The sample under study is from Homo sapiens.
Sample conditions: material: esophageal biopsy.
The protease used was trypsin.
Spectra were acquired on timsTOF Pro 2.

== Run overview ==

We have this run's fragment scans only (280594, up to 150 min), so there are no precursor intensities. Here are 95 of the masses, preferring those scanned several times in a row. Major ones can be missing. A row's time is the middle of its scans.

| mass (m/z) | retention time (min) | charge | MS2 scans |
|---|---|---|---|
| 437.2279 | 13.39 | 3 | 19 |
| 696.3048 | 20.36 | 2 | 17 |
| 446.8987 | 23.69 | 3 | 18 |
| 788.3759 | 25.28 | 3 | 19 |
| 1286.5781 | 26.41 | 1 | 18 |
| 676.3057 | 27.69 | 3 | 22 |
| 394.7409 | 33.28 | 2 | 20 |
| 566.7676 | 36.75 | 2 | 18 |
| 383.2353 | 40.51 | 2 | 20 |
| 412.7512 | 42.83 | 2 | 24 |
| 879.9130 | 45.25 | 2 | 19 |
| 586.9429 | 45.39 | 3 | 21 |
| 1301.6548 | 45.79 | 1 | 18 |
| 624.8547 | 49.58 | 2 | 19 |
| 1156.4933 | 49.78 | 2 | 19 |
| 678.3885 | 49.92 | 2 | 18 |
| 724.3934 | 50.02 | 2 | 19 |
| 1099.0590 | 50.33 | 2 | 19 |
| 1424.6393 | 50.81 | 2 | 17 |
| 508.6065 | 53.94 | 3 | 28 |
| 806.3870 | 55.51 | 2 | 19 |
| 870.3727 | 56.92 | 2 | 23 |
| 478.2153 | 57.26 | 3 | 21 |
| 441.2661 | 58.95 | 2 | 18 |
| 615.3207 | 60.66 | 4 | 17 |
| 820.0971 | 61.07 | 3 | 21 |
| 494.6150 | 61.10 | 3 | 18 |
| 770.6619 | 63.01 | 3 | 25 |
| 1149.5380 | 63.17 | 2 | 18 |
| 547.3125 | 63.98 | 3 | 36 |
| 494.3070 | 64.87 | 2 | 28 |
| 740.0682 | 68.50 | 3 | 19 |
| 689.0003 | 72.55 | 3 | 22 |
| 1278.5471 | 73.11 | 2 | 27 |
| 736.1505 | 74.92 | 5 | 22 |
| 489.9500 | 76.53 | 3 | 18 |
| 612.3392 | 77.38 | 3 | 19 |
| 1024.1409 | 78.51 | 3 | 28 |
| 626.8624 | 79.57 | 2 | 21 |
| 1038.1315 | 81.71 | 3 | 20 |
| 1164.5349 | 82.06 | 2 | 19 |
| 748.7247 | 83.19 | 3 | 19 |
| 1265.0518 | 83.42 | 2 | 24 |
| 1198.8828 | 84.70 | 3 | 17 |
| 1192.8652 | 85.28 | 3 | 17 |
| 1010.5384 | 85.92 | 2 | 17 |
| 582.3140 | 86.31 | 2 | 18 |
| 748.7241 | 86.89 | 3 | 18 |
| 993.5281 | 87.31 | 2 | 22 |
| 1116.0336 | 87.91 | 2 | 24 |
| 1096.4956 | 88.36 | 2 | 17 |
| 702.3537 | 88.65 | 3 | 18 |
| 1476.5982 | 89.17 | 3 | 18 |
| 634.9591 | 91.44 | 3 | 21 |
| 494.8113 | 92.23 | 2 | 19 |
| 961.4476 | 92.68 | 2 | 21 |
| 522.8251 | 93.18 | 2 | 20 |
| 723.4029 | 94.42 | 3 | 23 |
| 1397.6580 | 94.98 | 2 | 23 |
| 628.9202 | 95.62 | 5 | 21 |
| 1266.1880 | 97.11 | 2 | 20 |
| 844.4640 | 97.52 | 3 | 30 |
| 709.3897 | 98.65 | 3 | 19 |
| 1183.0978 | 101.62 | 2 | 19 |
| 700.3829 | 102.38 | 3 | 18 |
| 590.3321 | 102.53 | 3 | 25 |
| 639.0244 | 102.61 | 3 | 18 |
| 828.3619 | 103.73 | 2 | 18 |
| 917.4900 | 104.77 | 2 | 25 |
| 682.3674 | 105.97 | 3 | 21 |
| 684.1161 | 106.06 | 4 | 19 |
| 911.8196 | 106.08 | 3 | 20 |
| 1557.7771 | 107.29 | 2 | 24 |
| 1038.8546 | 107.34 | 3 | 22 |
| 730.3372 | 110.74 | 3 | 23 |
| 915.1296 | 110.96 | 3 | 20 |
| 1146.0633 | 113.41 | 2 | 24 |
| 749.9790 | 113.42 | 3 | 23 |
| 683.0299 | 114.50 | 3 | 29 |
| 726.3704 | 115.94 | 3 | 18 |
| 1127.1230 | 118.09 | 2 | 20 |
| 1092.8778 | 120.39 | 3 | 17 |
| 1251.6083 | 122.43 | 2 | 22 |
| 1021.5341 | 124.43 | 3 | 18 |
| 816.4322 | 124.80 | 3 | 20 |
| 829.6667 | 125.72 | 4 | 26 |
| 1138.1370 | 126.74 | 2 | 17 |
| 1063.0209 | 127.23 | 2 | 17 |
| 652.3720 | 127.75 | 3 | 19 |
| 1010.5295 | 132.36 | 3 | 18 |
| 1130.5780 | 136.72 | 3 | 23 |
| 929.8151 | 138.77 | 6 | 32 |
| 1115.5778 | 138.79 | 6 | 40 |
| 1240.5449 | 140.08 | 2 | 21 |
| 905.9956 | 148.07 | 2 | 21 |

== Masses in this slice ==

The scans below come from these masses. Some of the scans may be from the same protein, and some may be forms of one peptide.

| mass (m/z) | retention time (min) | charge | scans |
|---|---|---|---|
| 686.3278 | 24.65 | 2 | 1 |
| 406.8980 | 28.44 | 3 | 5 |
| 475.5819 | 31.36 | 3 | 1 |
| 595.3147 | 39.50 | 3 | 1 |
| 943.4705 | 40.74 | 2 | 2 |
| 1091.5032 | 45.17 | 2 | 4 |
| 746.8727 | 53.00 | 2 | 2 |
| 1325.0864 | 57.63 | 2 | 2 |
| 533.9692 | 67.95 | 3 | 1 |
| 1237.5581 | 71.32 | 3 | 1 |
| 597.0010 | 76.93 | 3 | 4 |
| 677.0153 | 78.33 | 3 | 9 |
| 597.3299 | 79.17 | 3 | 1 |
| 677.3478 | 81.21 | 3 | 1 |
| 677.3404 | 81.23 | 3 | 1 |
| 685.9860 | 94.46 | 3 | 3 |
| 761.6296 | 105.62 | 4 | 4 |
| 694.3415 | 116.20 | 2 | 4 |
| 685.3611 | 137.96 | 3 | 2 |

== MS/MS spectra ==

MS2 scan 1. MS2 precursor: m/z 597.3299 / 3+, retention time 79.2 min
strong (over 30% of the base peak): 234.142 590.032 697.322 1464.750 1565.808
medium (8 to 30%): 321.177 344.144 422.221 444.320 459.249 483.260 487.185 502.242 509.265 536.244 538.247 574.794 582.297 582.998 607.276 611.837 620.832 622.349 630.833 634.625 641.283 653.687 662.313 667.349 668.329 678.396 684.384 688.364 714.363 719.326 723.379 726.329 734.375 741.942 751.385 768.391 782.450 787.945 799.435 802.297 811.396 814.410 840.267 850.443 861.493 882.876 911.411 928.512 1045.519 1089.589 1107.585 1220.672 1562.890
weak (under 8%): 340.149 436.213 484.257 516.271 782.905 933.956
Top candidate: IIVDELKQ(+0.98)EVISTSSK, 0.95
From: Small ribosomal subunit protein RACK1 (RACK1, P63244)
Interpreted peaks: 234.142 [y2 +SK], 321.177 [y3 +S], 422.221 [y4 +T], 509.265 [y5 +S], 622.349 [y6 +I], 850.443 [y8 +EV], 1107.585 [y10 +KQ(+0.98)], 1220.672 [y11 +L], 1464.750 [y13 +DE], 1089.589 [y10-H2O]

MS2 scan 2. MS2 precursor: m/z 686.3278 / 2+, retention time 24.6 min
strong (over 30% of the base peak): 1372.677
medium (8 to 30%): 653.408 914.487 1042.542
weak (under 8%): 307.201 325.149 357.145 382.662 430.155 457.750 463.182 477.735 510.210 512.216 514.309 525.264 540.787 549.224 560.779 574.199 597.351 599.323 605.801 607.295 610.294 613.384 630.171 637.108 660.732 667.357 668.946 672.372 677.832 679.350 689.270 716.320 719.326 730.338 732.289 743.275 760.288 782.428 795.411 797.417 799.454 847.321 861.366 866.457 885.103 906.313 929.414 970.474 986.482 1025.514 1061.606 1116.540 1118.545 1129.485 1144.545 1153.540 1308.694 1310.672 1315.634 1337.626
Top candidate: unidentified
Several fragments fit a peptide of similar m/z: GSGEQDWVNRPK (2+), giving 514.309 [y4], 760.288 [b7], 799.454 [y6], 914.487 [y7], 1042.542 [y8], 1315.634 [y11]

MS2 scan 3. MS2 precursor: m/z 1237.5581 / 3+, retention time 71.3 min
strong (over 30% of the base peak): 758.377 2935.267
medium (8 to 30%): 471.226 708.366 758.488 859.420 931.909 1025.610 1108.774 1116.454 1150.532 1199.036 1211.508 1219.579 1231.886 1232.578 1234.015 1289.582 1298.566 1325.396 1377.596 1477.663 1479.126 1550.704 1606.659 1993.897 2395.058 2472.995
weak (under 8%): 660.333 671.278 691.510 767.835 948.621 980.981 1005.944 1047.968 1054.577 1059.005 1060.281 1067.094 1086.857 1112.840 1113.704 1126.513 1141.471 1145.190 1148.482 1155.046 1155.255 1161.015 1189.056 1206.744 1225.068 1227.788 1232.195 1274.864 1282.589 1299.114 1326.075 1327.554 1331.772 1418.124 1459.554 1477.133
Top candidate: GQPGNAYDGAGQPSAAYLSM(+15.99)SQGAVANANSTPPPYER, 0.60
From: RNA-binding protein 14 (RBM14, Q96PK6), if the peptide is right
Interpreted peaks: 758.377 [y6], 859.420 [y7 +T], 1116.454 [b12], 2395.058 [b25], 1126.513 [y21-NH3^2], 1289.582 [y25-NH3^2], 671.278 [b7-NH3], 2935.267 [b31-H2O], 1231.886 [p-NH3^3]

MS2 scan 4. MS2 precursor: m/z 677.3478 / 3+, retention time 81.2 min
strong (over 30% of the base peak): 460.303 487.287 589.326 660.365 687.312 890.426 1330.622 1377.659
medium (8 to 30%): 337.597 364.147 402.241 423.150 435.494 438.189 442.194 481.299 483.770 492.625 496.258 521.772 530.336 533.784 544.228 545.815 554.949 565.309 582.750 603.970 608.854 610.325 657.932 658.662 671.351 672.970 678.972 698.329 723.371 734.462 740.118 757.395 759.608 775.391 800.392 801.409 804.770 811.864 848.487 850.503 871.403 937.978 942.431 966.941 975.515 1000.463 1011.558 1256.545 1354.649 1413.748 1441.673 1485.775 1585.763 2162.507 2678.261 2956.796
Top candidate: SAIVHLINYQDDAELATR selected as M+1, 0.90
From: Junction plakoglobin (JUP, P14923)
Interpreted peaks: 589.326 [y5], 660.365 [y6 +A], 775.391 [y7 +D], 890.426 [y8 +D], 734.462 [b7], 848.487 [b8 +N], 1011.558 [b9 +Y], 757.395 [y7-H2O], 1000.463 [y9-H2O], 671.351 [p-NH3^3]

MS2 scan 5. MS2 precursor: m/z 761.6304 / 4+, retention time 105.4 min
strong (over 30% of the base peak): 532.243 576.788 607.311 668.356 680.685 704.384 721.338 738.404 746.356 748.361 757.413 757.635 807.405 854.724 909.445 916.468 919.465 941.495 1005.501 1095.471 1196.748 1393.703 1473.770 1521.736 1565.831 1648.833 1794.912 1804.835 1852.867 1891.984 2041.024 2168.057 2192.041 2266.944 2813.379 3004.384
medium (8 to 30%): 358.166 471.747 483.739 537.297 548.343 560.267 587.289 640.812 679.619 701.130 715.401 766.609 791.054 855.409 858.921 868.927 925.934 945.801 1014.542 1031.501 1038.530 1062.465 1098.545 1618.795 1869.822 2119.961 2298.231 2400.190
Top candidate: not identified

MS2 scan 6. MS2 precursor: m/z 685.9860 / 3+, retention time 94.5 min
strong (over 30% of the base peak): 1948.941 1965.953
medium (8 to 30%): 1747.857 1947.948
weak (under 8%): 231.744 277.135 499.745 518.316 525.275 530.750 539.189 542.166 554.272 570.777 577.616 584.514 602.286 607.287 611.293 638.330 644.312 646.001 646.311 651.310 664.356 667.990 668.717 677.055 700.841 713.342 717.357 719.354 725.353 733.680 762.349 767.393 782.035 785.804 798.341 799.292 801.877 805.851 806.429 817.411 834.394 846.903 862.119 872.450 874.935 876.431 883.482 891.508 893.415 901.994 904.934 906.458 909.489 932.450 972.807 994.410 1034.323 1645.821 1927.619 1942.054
Top candidate: none found

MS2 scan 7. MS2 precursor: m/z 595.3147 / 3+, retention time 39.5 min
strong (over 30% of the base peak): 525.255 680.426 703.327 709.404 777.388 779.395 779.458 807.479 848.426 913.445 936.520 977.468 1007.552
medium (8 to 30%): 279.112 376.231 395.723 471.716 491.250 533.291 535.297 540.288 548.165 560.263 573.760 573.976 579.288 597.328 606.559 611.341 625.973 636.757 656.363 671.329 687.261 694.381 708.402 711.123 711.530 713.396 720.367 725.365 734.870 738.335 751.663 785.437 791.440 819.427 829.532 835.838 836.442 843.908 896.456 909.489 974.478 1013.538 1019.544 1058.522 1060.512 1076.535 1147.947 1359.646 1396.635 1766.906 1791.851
Top candidate: PSNKPAIVEAGGM(+15.99)QALGK, 0.90
From: Junction plakoglobin (JUP, P14923)
Interpreted peaks: 720.367 [y7], 777.388 [y8 +G], 848.426 [y9 +A], 977.468 [y10 +E], 1076.535 [y11 +V], 708.402 [b7], 807.479 [b8 +V], 936.520 [b9 +E], 1007.552 [b10 +A], 819.427 [b17^2], 713.396 [y8-CH4SO], 1058.522 [y11-H2O], 395.723 [b8-NH3^2], 725.365 [b15-H2O^2]

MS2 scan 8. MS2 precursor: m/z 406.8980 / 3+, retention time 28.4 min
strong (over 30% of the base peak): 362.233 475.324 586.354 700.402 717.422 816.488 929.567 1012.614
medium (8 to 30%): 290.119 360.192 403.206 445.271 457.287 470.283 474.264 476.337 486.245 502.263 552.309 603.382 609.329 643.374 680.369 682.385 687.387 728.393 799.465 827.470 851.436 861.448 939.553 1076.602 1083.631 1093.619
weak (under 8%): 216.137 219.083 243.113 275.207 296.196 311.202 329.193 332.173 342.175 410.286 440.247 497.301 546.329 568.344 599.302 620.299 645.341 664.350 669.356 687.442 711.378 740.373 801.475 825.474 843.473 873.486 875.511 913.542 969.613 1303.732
Top candidate: AAM(+15.99)IVNQLSKK, 0.99
From: Junction plakoglobin (JUP, P14923)
Interpreted peaks: 275.207 [y2 +KK], 362.233 [y3 +S], 475.324 [y4 +L], 603.382 [y5 +Q], 717.422 [y6 +N], 816.488 [y7 +V], 929.567 [y8 +I], 1076.602 [y9 +M(+15.99)], 290.119 [b3 +AAM(+15.99)], 403.206 [b4 +I], 502.263 [b5 +V], 586.354 [y5-NH3], 700.402 [y6-NH3], 799.465 [y7-NH3], 1012.614 [y9-CH4SO], 552.309 [b6-CH4SO], 680.369 [b7-CH4SO], 342.175 [internal VNQ], 360.192 [internal M(+15.99)IV]

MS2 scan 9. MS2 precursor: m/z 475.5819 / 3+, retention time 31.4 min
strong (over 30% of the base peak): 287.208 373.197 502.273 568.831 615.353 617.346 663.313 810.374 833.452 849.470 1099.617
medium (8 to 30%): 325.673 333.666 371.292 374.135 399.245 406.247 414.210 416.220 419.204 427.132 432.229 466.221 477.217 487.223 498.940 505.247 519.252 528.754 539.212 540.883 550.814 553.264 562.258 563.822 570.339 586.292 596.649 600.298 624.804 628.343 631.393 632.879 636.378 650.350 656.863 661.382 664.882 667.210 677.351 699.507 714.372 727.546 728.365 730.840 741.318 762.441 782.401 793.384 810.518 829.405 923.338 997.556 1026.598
Top candidate: APAHAQSFLAQQR, 0.90
From: Protein Hook homolog 2 (HOOK2, Q96ED9)
Interpreted peaks: 502.273 [y4], 615.353 [y5 +L], 849.470 [y7 +SF], 677.351 [y12^2], 663.313 [b7], 810.374 [b8 +F], 414.210 [y3-NH3], 373.197 [y6-NH3^2], 416.220 [y7-H2O^2], 553.264 [b11-NH3^2], 505.247 [internal PAHAQ]

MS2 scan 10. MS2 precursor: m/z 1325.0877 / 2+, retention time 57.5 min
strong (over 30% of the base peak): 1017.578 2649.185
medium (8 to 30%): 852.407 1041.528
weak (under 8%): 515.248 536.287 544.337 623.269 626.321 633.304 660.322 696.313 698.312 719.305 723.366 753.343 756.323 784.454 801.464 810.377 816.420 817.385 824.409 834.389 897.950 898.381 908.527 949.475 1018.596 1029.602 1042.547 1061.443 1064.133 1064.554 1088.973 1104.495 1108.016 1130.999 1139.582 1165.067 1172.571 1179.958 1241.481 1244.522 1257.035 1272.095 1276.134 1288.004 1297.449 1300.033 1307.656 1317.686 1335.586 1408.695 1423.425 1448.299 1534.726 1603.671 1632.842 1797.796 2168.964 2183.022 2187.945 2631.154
Top candidate: TTTYTQGVPPSQ(+0.98)GDLEYQM(+15.99)STTAR, 0.55
From: Junction plakoglobin (JUP, P14923), if the peptide is right
Interpreted peaks: 810.377 [y7], 1603.671 [y14], 1797.796 [y16 +PP], 2183.022 [y20], 696.313 [b6], 753.343 [b7 +G], 852.407 [b8 +V], 949.475 [b9 +P], 834.389 [b8-H2O], 824.409 [a8], 2649.185 [p]

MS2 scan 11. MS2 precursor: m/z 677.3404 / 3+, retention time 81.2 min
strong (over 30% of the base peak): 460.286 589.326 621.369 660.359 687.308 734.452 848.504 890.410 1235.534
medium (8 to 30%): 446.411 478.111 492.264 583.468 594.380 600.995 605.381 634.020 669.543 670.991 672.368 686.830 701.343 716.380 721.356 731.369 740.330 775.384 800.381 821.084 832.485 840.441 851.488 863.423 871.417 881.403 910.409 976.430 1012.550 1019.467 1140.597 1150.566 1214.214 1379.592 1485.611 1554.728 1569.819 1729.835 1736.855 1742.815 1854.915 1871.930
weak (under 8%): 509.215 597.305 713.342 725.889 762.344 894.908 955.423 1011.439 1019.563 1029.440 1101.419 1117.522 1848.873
Top candidate: SAIVHLINYQ(+0.98)DDAELATR, 0.90 / SAIVHLIN(+0.98)YQDDAELATR, 0.05
Localization is not certain.
From: Junction plakoglobin (JUP, P14923)
Interpreted peaks for the leading candidate: 460.286 [y4], 589.326 [y5 +E], 660.359 [y6 +A], 775.384 [y7 +D], 890.410 [y8 +D], 1019.467 [y9 +Q(+0.98)], 1871.930 [y16], 621.369 [b6], 734.452 [b7 +I], 848.504 [b8 +N], 1140.597 [b10 +YQ(+0.98)], 721.356 [b13^2 +DDA], 871.417 [y15-NH3^2], 1854.915 [y16-NH3], 1736.855 [b16-H2O]

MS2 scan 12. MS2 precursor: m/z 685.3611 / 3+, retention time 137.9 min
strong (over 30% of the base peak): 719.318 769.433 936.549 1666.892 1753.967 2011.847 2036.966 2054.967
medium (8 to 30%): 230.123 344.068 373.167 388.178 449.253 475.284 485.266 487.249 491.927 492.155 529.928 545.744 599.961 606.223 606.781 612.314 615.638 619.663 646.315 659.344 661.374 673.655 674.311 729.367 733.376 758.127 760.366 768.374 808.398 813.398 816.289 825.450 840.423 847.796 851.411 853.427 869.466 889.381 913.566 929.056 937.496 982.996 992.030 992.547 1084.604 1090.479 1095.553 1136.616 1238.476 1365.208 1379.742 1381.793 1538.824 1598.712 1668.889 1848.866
Top candidate: AGATSEGVLANFFNSLLSKK, 0.90
From: Cytoplasmic dynein 1 light intermediate chain 1 (DYNC1LI1, Q9Y6G9)
Interpreted peaks: 936.549 [y8], 1381.793 [y12], 769.433 [y14^2 +GV], 1666.892 [y15 +E], 1753.967 [y16 +S], 992.030 [y19^2 +GAT], 388.178 [b5], 825.450 [y15-NH3^2], 768.374 [b9-H2O]

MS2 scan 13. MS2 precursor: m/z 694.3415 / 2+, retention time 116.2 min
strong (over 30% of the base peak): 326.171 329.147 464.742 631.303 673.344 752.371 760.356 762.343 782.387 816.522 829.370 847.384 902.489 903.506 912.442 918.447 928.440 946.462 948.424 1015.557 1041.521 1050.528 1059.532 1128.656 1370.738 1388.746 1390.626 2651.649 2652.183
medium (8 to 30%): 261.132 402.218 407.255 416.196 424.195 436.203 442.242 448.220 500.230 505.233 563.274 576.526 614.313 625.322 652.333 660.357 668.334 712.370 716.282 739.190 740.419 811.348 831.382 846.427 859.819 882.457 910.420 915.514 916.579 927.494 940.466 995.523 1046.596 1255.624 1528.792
Top candidate: M(+15.99)LSSPVESVLFY, 0.85
From: Junction plakoglobin (JUP, P14923)
Interpreted peaks: 329.147 [y2 +FY], 442.242 [y3 +L], 631.303 [b6], 760.356 [b7 +E], 847.384 [b8 +S], 946.462 [b9 +V], 1059.532 [b10 +L], 829.370 [b8-H2O], 882.457 [b9-CH4SO], 928.440 [b9-H2O], 1041.521 [b10-H2O], 326.171 [internal PVE]

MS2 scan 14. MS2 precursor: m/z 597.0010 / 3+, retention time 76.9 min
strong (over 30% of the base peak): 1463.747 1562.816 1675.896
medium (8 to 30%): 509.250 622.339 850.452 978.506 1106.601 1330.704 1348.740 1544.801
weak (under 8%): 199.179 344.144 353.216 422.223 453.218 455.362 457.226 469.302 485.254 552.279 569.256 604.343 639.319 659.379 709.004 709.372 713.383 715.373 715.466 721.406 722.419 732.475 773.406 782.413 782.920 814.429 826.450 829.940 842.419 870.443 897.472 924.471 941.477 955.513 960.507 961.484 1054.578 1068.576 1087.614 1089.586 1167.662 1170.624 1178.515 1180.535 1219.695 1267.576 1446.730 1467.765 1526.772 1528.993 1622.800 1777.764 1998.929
Compared with scan 1, this peptide measures about 0.99 Da lighter. Shared peaks include that scan's y4, y6 and y8. Shifted by that mass: that scan's y10 to 1106.601, y11 to 1219.695, y13 to 1463.747.
Top candidate: IIVDELKQEVISTSSK, 0.99
From: Small ribosomal subunit protein RACK1 (RACK1, P63244)
Interpreted peaks: 422.223 [y4], 509.250 [y5 +S], 622.339 [y6 +I], 721.406 [y7 +V], 850.452 [y8 +E], 978.506 [y9 +Q], 1106.601 [y10 +K], 1219.695 [y11 +L], 1348.740 [y12 +E], 1463.747 [y13 +D], 1562.816 [y14 +V], 1675.896 [y15 +I], 1068.576 [b9], 1167.662 [b10 +V], 960.507 [y9-H2O], 961.484 [y9-NH3], 1089.586 [y10-NH3], 1330.704 [y12-H2O], 1446.730 [y13-NH3], 1544.801 [y14-H2O], 773.406 [y14-NH3^2], 829.940 [y15-NH3^2], 199.179 [a2], 344.144 [internal VDE], 457.226 [internal IVDE]

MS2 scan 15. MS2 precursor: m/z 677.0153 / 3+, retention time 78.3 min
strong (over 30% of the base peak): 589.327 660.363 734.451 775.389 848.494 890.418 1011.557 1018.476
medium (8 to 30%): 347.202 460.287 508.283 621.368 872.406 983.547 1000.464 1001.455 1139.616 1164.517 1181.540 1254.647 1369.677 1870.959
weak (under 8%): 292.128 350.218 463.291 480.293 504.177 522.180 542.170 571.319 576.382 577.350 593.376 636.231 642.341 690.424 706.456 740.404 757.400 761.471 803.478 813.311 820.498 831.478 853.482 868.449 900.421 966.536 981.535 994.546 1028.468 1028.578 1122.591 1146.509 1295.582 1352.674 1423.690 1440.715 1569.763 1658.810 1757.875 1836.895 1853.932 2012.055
Relative to scan 11, the neutral mass is about 0.98 Da lighter. Recurring here: scan 11's b6, b7, b8, y4, y5, y6, y7 and y8. Shifted by that mass: scan 11's b10 to 1139.616, y9 to 1018.476, y16 to 1870.959.
Top candidate: SAIVHLINYQDDAELATR, 0.99
From: Junction plakoglobin (JUP, P14923)
Interpreted peaks: 347.202 [y3 +ATR], 460.287 [y4 +L], 589.327 [y5 +E], 660.363 [y6 +A], 775.389 [y7 +D], 890.418 [y8 +D], 1018.476 [y9 +Q], 1181.540 [y10 +Y], 1295.582 [y11 +N], 1658.810 [y14 +HLI], 1757.875 [y15 +V], 1870.959 [y16 +I], 508.283 [b5], 621.368 [b6 +L], 734.451 [b7 +I], 848.494 [b8 +N], 1011.557 [b9 +Y], 1139.616 [b10 +Q], 1254.647 [b11 +D], 1369.677 [b12 +D], 1440.715 [b13 +A], 1569.763 [b14 +E], 571.319 [y5-H2O], 872.406 [y8-H2O], 1000.464 [y9-H2O], 1001.455 [y9-NH3], 1164.517 [y10-NH3], 1853.932 [y16-NH3], 831.478 [b8-NH3], 1122.591 [b10-NH3], 1423.690 [b13-NH3], 1836.895 [b17-H2O], 480.293 [a5], 593.376 [a6], 706.456 [a7], 820.498 [a8], 292.128 [internal YQ], 350.218 [internal IVH], 522.180 [internal YQDD]

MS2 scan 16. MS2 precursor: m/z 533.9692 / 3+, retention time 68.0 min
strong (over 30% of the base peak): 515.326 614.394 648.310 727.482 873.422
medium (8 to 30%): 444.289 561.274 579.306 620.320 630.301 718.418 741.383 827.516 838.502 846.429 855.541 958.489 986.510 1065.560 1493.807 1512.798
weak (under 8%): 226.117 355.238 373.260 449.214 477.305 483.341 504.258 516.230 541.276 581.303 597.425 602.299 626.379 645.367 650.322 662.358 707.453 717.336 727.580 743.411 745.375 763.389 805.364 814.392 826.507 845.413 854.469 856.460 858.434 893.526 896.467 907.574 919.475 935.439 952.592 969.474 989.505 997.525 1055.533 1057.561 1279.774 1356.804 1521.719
Top candidate: RALM(+31.99)GSPQLVAAVVR, 0.85
From: Junction plakoglobin (JUP, P14923)
Interpreted peaks: 373.260 [y3 +VVR], 444.289 [y4 +A], 515.326 [y5 +A], 614.394 [y6 +V], 727.482 [y7 +L], 855.541 [y8 +Q], 952.592 [y9 +P], 504.258 [b4], 561.274 [b5 +G], 648.310 [b6 +S], 745.375 [b7 +P], 873.422 [b8 +Q], 986.510 [b9 +L], 838.502 [y8-NH3], 630.301 [b6-H2O], 969.474 [b9-NH3], 620.320 [a6], 226.117 [internal PQ]

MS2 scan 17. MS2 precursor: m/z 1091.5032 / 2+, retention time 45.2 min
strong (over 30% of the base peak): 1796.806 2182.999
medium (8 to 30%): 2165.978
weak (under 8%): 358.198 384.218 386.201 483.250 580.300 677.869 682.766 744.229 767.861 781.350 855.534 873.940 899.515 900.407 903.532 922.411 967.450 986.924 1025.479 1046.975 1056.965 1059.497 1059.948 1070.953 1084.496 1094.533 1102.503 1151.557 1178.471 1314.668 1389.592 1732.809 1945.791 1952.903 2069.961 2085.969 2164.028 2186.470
Top candidate: TQGVPPSQGDLEYQM(+15.99)STTAR, 0.45
From: Junction plakoglobin (JUP, P14923), if the peptide is right
Interpreted peaks: 1102.503 [y9], 1796.806 [y16], 1952.903 [y18 +GV], 386.201 [b4], 483.250 [b5 +P], 580.300 [b6 +P], 967.450 [b10], 1732.809 [y16-CH4SO]

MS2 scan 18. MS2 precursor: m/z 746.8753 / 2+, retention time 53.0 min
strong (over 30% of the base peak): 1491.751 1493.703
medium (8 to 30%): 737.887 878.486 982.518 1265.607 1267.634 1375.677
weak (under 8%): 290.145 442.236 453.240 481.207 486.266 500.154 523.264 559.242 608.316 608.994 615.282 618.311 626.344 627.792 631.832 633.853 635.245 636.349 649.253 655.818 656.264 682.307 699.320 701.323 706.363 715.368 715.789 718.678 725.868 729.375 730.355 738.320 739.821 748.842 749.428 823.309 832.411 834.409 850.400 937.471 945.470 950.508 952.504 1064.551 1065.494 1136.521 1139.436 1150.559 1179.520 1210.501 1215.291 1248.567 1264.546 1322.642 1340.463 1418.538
Top candidate: VQDSNAEILANYR, 0.90
From: Uveal autoantigen with coiled-coil domains and ankyrin repeats (UACA, Q9BZF9)
Interpreted peaks: 523.264 [y4], 636.349 [y5 +L], 749.428 [y6 +I], 878.486 [y7 +E], 1265.607 [y11], 615.282 [b6], 1248.567 [y11-NH3], 1375.677 [y12-H2O]

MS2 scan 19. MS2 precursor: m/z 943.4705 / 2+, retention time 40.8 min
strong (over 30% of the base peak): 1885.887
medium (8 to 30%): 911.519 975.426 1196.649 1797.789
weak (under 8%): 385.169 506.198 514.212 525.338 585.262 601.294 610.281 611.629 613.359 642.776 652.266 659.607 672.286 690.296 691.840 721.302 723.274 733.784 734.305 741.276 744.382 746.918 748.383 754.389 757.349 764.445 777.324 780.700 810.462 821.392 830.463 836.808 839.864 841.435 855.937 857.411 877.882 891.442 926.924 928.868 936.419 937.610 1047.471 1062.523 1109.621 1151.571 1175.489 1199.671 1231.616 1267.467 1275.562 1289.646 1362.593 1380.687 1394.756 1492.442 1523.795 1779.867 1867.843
Top candidate: KPVTVSPTTPTSPTEGEAS, 0.90
From: Cytoplasmic dynein 1 light intermediate chain 1 (DYNC1LI1, Q9Y6G9)
Interpreted peaks: 690.296 [y7], 777.324 [y8 +S], 975.426 [y10 +PT], 525.338 [b5], 810.462 [b8 +SPT], 911.519 [b9 +T], 1109.621 [b11 +PT], 1196.649 [b12 +S], 1394.756 [b14 +PT], 1523.795 [b15 +E], 672.286 [y7-H2O]

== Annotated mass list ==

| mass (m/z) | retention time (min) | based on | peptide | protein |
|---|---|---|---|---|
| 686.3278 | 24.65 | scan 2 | not assigned | - |
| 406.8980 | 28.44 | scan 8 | AAM(+15.99)IVNQLSKK | JUP |
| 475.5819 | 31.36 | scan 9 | APAHAQSFLAQQR | HOOK2 |
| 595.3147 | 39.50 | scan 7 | PSNKPAIVEAGGM(+15.99)QALGK | JUP |
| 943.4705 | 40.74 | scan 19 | KPVTVSPTTPTSPTEGEAS | DYNC1LI1 |
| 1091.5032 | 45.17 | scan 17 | TQGVPPSQGDLEYQM(+15.99)STTAR (only a guess) | JUP, if the peptide is right |
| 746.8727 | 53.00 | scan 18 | VQDSNAEILANYR | UACA |
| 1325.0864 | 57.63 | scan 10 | TTTYTQGVPPSQ(+0.98)GDLEYQM(+15.99)STTAR (uncertain) | JUP, if the peptide is right |
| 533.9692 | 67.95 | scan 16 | RALM(+31.99)GSPQLVAAVVR | JUP |
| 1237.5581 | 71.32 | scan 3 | GQPGNAYDGAGQPSAAYLSM(+15.99)SQGAVANANSTPPPYER (uncertain) | RBM14, if the peptide is right |
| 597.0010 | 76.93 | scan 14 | IIVDELKQEVISTSSK | RACK1 |
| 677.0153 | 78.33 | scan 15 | SAIVHLINYQDDAELATR | JUP |
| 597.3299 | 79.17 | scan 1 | IIVDELKQ(+0.98)EVISTSSK | RACK1 |
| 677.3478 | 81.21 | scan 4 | SAIVHLINYQDDAELATR selected as M+1 | JUP |
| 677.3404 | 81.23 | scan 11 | SAIVHLINYQ(+0.98)DDAELATR (site uncertain) | JUP |
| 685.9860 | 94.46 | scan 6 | not assigned | - |
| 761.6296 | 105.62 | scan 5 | not assigned | - |
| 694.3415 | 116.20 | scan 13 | M(+15.99)LSSPVESVLFY | JUP |
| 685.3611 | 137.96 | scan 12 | AGATSEGVLANFFNSLLSKK | DYNC1LI1 |

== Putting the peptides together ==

- Scans 4, 7, 8, 11, 13, 15 and 16: 5 peptides of Junction plakoglobin (JUP, P14923). These scans cover residues 125-142, 162-172, 177-191, 234-245 and 342-359 of its 745 residues. Scans 10 and 17 may belong here too.
- Scans 12 and 19: 2 peptides of Cytoplasmic dynein 1 light intermediate chain 1 (DYNC1LI1, Q9Y6G9). These scans cover residues 436-455 and 505-523 of its 523 residues.